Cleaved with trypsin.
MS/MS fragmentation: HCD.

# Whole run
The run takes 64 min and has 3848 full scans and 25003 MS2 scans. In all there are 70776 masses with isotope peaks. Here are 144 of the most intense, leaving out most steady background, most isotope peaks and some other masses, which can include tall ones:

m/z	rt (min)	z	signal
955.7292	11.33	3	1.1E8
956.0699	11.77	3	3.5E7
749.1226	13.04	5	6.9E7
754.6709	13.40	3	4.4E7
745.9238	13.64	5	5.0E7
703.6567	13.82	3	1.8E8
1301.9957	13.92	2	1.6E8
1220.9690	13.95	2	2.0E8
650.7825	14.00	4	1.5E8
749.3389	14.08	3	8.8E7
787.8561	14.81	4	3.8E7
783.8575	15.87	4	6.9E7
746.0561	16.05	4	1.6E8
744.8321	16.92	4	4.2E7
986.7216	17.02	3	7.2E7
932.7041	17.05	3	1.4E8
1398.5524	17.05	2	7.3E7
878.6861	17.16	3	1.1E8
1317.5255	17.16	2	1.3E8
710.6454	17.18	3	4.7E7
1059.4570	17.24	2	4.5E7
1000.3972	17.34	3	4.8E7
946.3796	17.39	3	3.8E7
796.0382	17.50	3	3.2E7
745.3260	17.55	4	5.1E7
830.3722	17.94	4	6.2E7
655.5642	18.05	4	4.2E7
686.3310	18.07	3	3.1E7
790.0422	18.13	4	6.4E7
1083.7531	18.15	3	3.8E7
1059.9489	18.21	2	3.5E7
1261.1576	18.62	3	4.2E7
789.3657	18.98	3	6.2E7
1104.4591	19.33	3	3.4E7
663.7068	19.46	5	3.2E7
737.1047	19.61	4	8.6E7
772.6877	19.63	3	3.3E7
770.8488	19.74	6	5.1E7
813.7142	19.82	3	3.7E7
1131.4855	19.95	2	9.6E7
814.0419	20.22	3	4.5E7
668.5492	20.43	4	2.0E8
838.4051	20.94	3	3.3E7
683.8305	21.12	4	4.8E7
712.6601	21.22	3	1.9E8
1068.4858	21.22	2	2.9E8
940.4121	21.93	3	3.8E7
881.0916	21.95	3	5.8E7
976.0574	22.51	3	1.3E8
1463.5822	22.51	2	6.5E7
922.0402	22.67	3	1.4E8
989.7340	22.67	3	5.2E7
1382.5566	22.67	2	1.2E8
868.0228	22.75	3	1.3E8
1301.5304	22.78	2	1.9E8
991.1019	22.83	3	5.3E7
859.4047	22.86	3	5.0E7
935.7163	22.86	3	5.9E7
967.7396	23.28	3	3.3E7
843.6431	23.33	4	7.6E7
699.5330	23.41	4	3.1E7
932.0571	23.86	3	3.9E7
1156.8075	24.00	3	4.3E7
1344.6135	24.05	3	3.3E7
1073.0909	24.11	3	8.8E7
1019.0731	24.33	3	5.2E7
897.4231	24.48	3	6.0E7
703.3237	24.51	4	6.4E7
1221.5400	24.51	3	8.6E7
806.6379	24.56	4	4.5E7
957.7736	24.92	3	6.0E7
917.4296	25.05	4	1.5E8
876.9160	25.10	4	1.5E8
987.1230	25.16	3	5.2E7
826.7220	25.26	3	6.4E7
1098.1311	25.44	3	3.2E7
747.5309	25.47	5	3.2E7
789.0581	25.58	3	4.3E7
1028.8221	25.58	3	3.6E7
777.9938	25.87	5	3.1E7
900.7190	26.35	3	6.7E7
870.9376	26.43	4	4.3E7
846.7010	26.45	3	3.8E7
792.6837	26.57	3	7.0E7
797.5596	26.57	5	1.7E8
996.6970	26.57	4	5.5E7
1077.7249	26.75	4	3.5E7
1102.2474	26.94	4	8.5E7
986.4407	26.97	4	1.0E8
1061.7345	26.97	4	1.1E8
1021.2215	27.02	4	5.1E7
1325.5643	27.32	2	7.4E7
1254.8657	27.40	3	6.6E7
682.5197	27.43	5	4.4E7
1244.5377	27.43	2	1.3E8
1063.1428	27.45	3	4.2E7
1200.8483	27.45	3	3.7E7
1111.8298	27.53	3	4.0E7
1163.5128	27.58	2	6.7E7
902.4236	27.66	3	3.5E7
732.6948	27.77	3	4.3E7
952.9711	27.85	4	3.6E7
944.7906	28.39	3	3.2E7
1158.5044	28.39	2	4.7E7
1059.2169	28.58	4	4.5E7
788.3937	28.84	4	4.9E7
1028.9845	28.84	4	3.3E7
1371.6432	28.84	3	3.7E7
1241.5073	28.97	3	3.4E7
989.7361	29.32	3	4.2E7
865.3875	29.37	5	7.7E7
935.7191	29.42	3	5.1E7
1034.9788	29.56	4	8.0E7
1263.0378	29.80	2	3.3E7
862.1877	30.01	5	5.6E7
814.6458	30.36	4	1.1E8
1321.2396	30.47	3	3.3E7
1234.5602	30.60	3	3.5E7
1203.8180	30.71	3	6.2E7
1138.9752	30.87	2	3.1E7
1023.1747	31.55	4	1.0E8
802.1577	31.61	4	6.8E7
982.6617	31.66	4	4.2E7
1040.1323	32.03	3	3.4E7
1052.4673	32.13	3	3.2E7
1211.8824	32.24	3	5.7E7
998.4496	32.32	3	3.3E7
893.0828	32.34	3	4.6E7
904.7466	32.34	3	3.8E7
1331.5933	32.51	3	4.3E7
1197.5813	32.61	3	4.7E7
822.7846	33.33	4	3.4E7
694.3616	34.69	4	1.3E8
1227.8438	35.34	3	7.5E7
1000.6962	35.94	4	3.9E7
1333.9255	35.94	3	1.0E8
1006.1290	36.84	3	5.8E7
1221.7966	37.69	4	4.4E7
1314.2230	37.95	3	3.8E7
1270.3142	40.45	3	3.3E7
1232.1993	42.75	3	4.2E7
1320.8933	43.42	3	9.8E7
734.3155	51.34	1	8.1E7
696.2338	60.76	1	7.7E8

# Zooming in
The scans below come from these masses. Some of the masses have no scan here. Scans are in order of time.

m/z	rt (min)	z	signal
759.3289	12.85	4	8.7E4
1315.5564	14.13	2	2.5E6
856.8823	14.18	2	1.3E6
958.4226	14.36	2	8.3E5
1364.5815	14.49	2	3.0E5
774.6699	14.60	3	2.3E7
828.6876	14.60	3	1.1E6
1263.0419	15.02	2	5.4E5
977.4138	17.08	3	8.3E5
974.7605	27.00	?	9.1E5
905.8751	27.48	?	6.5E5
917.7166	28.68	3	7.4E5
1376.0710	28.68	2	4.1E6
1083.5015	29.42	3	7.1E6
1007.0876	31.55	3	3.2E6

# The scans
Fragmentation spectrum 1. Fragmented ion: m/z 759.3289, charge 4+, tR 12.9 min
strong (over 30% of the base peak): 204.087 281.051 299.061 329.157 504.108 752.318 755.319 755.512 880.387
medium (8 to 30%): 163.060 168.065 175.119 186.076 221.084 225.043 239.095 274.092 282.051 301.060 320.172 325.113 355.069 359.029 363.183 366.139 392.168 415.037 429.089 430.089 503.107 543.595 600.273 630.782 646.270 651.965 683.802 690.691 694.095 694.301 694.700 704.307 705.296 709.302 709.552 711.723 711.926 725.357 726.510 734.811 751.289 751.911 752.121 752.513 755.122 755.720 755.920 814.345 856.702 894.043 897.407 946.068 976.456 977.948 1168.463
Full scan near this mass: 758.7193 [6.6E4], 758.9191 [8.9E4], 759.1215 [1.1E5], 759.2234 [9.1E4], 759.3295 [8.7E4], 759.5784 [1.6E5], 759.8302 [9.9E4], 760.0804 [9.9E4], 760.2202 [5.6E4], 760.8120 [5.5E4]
Call: VTHETSAHEGQTESSSPSSSQPHSSHC(+57.02)R 90%
Fragment ions:
y1 175.119
b3-H2O 320.172
y6 2+ 392.168
b12-H2O 2+ 630.782
y5 646.270
y12 2+ 683.802
b13 2+ 704.307
y26 4+ 709.302
y26 4+ iso1 709.552
y15 2+ 814.345
y24 3+ 856.702
y7 880.387

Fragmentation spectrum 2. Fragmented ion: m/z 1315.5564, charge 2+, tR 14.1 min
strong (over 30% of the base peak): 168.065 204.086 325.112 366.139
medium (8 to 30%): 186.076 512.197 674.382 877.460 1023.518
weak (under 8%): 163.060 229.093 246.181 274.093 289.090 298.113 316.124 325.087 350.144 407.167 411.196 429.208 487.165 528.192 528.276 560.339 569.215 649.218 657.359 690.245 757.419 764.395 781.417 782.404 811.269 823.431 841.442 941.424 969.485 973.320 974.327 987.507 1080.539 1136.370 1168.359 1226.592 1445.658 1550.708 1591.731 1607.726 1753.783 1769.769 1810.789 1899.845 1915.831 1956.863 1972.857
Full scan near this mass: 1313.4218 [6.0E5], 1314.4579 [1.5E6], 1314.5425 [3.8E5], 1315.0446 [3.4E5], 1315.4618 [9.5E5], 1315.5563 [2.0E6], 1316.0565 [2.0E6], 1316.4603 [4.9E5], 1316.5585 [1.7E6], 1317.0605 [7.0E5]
Call: GGNLSVK plus an N-glycan near 1956 Da; its composition is open 90%
Fragment ions:
HexNAc-2H2O oxonium 168.065
HexNAc-H2O oxonium 186.076
HexNAc oxonium 204.086
b3 229.093
y2 246.181
HexHexNAc oxonium 366.139
b5-H2O 411.196
b5 429.208
HexHexNAcFuc oxonium 512.197
Hex2HexNAc oxonium 528.192
b6 528.276
y5 560.339
Y0 674.382
Y1 877.460
Y1+Fuc 1023.518
Y2 1080.539
Y2+Fuc 1226.592

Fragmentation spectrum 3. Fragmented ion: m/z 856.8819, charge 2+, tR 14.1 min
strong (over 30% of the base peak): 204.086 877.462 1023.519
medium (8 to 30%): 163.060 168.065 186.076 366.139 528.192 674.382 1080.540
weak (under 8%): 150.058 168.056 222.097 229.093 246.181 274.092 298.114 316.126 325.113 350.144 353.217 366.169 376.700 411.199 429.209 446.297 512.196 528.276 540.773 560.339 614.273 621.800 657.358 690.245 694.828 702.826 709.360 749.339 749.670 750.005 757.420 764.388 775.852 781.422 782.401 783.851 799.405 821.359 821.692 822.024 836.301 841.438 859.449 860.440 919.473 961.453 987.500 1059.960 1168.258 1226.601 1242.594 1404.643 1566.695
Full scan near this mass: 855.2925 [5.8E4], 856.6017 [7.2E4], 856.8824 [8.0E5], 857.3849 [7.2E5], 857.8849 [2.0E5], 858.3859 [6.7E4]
Call: GGN(+1038.38)LSVK 90%
Fragment ions:
HexNAc-2H2O oxonium 168.065
HexNAc-H2O oxonium 186.076
HexNAc oxonium 204.086
b3 229.093
y2 246.181
HexHexNAc oxonium 366.139
b5-H2O 411.199
b5 429.209
y4 446.297
HexHexNAcFuc oxonium 512.196
Hex2HexNAc oxonium 528.192
b6 528.276
Y2 2+ 540.773
y5 560.339
Y3 2+ 621.800
Y0 674.382
Y4 2+ 702.826
Y5 2+ 783.851
Y1 877.462
Y1+Fuc 1023.519
Y2 1080.540
Y2+Fuc 1226.601
Y3 1242.594
Y4 1404.643
Y5 1566.695

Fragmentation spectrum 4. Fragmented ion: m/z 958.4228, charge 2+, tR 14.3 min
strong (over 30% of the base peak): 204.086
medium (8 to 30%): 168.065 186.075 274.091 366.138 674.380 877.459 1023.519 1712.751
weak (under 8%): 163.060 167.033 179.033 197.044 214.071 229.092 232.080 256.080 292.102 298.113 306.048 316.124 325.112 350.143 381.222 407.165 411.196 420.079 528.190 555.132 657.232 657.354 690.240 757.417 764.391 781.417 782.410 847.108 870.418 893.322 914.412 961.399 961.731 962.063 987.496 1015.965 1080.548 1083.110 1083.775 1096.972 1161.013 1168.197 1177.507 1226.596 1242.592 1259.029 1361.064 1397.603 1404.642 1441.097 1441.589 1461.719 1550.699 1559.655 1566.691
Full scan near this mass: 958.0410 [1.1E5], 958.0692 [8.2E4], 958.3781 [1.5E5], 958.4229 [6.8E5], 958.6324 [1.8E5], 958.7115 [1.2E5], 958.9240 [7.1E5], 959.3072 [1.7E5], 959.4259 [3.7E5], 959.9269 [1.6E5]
Call: none found

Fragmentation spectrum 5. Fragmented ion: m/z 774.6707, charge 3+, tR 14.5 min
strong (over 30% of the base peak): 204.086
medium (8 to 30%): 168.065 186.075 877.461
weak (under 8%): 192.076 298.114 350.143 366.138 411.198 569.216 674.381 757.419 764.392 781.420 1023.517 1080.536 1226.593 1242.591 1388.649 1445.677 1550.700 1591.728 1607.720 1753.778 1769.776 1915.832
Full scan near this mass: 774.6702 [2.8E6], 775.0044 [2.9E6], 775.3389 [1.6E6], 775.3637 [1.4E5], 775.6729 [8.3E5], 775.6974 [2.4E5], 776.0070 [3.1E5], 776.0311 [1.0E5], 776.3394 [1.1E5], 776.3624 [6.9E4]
Call: unassigned

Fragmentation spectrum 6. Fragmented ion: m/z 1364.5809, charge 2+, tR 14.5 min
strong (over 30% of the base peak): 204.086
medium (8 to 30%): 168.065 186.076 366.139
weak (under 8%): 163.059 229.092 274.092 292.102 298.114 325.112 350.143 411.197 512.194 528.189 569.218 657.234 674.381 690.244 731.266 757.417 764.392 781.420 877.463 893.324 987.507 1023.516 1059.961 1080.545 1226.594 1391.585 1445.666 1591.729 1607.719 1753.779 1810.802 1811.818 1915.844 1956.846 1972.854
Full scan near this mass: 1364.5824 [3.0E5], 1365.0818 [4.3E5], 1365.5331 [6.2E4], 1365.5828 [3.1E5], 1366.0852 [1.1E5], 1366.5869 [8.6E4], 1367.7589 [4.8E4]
Call: no peptide assigned

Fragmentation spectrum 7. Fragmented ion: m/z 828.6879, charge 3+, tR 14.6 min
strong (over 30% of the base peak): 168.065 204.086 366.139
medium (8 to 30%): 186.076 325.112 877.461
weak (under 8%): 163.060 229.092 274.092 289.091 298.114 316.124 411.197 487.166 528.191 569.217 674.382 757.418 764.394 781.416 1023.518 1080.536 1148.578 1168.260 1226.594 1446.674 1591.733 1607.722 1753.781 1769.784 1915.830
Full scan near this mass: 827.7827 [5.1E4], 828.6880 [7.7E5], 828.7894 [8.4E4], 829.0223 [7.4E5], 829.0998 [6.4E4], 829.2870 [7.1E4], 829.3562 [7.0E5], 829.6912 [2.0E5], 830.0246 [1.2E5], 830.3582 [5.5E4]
Call: not identified

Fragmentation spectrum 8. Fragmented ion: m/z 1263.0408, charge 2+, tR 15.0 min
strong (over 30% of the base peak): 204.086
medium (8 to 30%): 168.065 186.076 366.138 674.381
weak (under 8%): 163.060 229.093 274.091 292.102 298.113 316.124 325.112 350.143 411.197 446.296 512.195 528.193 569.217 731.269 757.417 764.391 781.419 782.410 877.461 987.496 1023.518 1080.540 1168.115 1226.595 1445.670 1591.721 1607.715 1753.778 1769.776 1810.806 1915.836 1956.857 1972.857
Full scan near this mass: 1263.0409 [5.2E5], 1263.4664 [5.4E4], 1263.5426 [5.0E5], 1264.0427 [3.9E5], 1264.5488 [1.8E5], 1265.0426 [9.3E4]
Call: no peptide assigned

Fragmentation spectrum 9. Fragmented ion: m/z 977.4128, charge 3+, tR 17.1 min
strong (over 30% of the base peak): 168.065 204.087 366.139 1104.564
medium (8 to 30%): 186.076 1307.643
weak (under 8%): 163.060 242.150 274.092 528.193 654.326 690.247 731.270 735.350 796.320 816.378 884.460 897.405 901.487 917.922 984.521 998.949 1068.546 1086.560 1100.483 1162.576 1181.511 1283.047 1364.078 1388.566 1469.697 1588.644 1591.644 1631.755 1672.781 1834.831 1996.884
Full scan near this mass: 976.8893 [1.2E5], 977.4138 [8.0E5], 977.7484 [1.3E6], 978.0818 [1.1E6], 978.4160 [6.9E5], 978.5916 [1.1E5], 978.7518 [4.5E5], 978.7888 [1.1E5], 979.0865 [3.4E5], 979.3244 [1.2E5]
Call: unassigned

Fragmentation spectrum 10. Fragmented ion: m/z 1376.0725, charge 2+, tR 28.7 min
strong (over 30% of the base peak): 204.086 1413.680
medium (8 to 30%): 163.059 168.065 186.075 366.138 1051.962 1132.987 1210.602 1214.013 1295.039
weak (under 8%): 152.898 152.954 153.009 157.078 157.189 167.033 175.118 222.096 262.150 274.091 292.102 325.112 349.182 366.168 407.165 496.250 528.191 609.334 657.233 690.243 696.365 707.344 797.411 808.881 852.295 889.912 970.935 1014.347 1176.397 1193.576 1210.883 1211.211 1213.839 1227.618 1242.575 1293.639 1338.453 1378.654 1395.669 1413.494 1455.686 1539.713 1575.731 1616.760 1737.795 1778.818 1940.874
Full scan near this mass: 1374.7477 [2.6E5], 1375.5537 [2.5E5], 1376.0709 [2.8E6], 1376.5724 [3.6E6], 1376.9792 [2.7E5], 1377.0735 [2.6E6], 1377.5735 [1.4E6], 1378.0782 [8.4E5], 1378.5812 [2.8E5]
Call: GELNSTLFSSR with an N-glycan of about 1541 Da, composition not settled 90%
Fragment ions:
HexNAc-2H2O oxonium 168.065
y1 175.118
HexNAc-H2O oxonium 186.075
HexNAc oxonium 204.086
y2 262.150
y3 349.182
HexHexNAc oxonium 366.138
y4 496.250
Hex2HexNAc oxonium 528.191
y5 609.334
Y1 2+ 707.344
y7 797.411
Y2 2+ 808.881
Y3 2+ 889.912
Y4 2+ 970.935
Y5 2+ 1051.962
Y0 1210.602
Y1 1413.680
Y2 1616.760
Y3 1778.818
Y4 1940.874

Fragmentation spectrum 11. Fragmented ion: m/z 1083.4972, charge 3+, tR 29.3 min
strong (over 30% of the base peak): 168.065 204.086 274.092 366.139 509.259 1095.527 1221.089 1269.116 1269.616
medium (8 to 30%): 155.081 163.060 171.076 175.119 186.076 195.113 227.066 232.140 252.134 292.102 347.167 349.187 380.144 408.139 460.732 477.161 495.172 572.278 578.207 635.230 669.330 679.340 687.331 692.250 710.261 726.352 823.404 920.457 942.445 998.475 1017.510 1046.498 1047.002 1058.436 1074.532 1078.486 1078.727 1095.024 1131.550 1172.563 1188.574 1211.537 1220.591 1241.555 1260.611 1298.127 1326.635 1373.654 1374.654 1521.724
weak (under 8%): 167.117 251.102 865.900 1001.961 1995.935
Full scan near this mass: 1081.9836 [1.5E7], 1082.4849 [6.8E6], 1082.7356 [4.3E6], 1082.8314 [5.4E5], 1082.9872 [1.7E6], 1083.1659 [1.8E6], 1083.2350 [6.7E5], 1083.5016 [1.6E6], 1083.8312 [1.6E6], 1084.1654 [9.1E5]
Call: none found

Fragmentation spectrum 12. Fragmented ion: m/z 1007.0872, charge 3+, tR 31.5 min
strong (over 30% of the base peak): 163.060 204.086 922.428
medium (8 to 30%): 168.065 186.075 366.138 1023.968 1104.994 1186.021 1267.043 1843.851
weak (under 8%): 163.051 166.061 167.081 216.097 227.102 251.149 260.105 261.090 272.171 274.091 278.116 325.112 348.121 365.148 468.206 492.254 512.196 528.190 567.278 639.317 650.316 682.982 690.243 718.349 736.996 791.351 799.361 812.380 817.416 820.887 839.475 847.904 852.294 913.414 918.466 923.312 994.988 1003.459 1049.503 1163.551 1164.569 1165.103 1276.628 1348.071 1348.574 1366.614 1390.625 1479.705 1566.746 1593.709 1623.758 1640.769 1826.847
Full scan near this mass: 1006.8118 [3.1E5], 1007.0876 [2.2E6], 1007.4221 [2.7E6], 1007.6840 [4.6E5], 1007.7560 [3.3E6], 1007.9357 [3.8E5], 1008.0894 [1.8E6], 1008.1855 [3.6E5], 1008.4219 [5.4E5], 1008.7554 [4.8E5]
Call: (-17.03)-QSVVEC(+57.02)IEVHDSEDEC(+57.02)SDETYGVPPR 60%; else C(+57.02)C(+57.02)C(+57.02)GSPTRAC(+57.02)TSSSGC(+57.02)PESAM(+15.99)APSRLR 5%
Fragment ions (first sequence):
y2 272.171
b7 799.361
y8 918.466
b12-H2O 1348.574
b12 1366.614

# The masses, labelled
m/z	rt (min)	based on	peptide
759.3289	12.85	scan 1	VTHETSAHEGQTESSSPSSSQPHSSHC(+57.02)R
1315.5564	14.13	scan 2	GGNLSVK with an N-glycan of about 1956 Da, composition not settled
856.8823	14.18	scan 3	GGN(+1038.38)LSVK
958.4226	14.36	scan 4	not assigned
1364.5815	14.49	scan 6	not assigned
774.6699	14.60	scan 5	not assigned
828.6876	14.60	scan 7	not assigned
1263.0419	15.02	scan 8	not assigned
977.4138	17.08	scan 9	not assigned
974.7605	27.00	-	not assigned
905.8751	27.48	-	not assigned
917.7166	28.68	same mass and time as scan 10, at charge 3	GELNSTLFSSR with an N-glycan of about 1541 Da, composition not settled
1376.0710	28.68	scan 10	GELNSTLFSSR plus an N-glycan near 1541 Da; its composition is open
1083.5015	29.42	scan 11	not assigned
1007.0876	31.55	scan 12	(-17.03)-QSVVEC(+57.02)IEVHDSEDEC(+57.02)SDETYGVPPR (uncertain)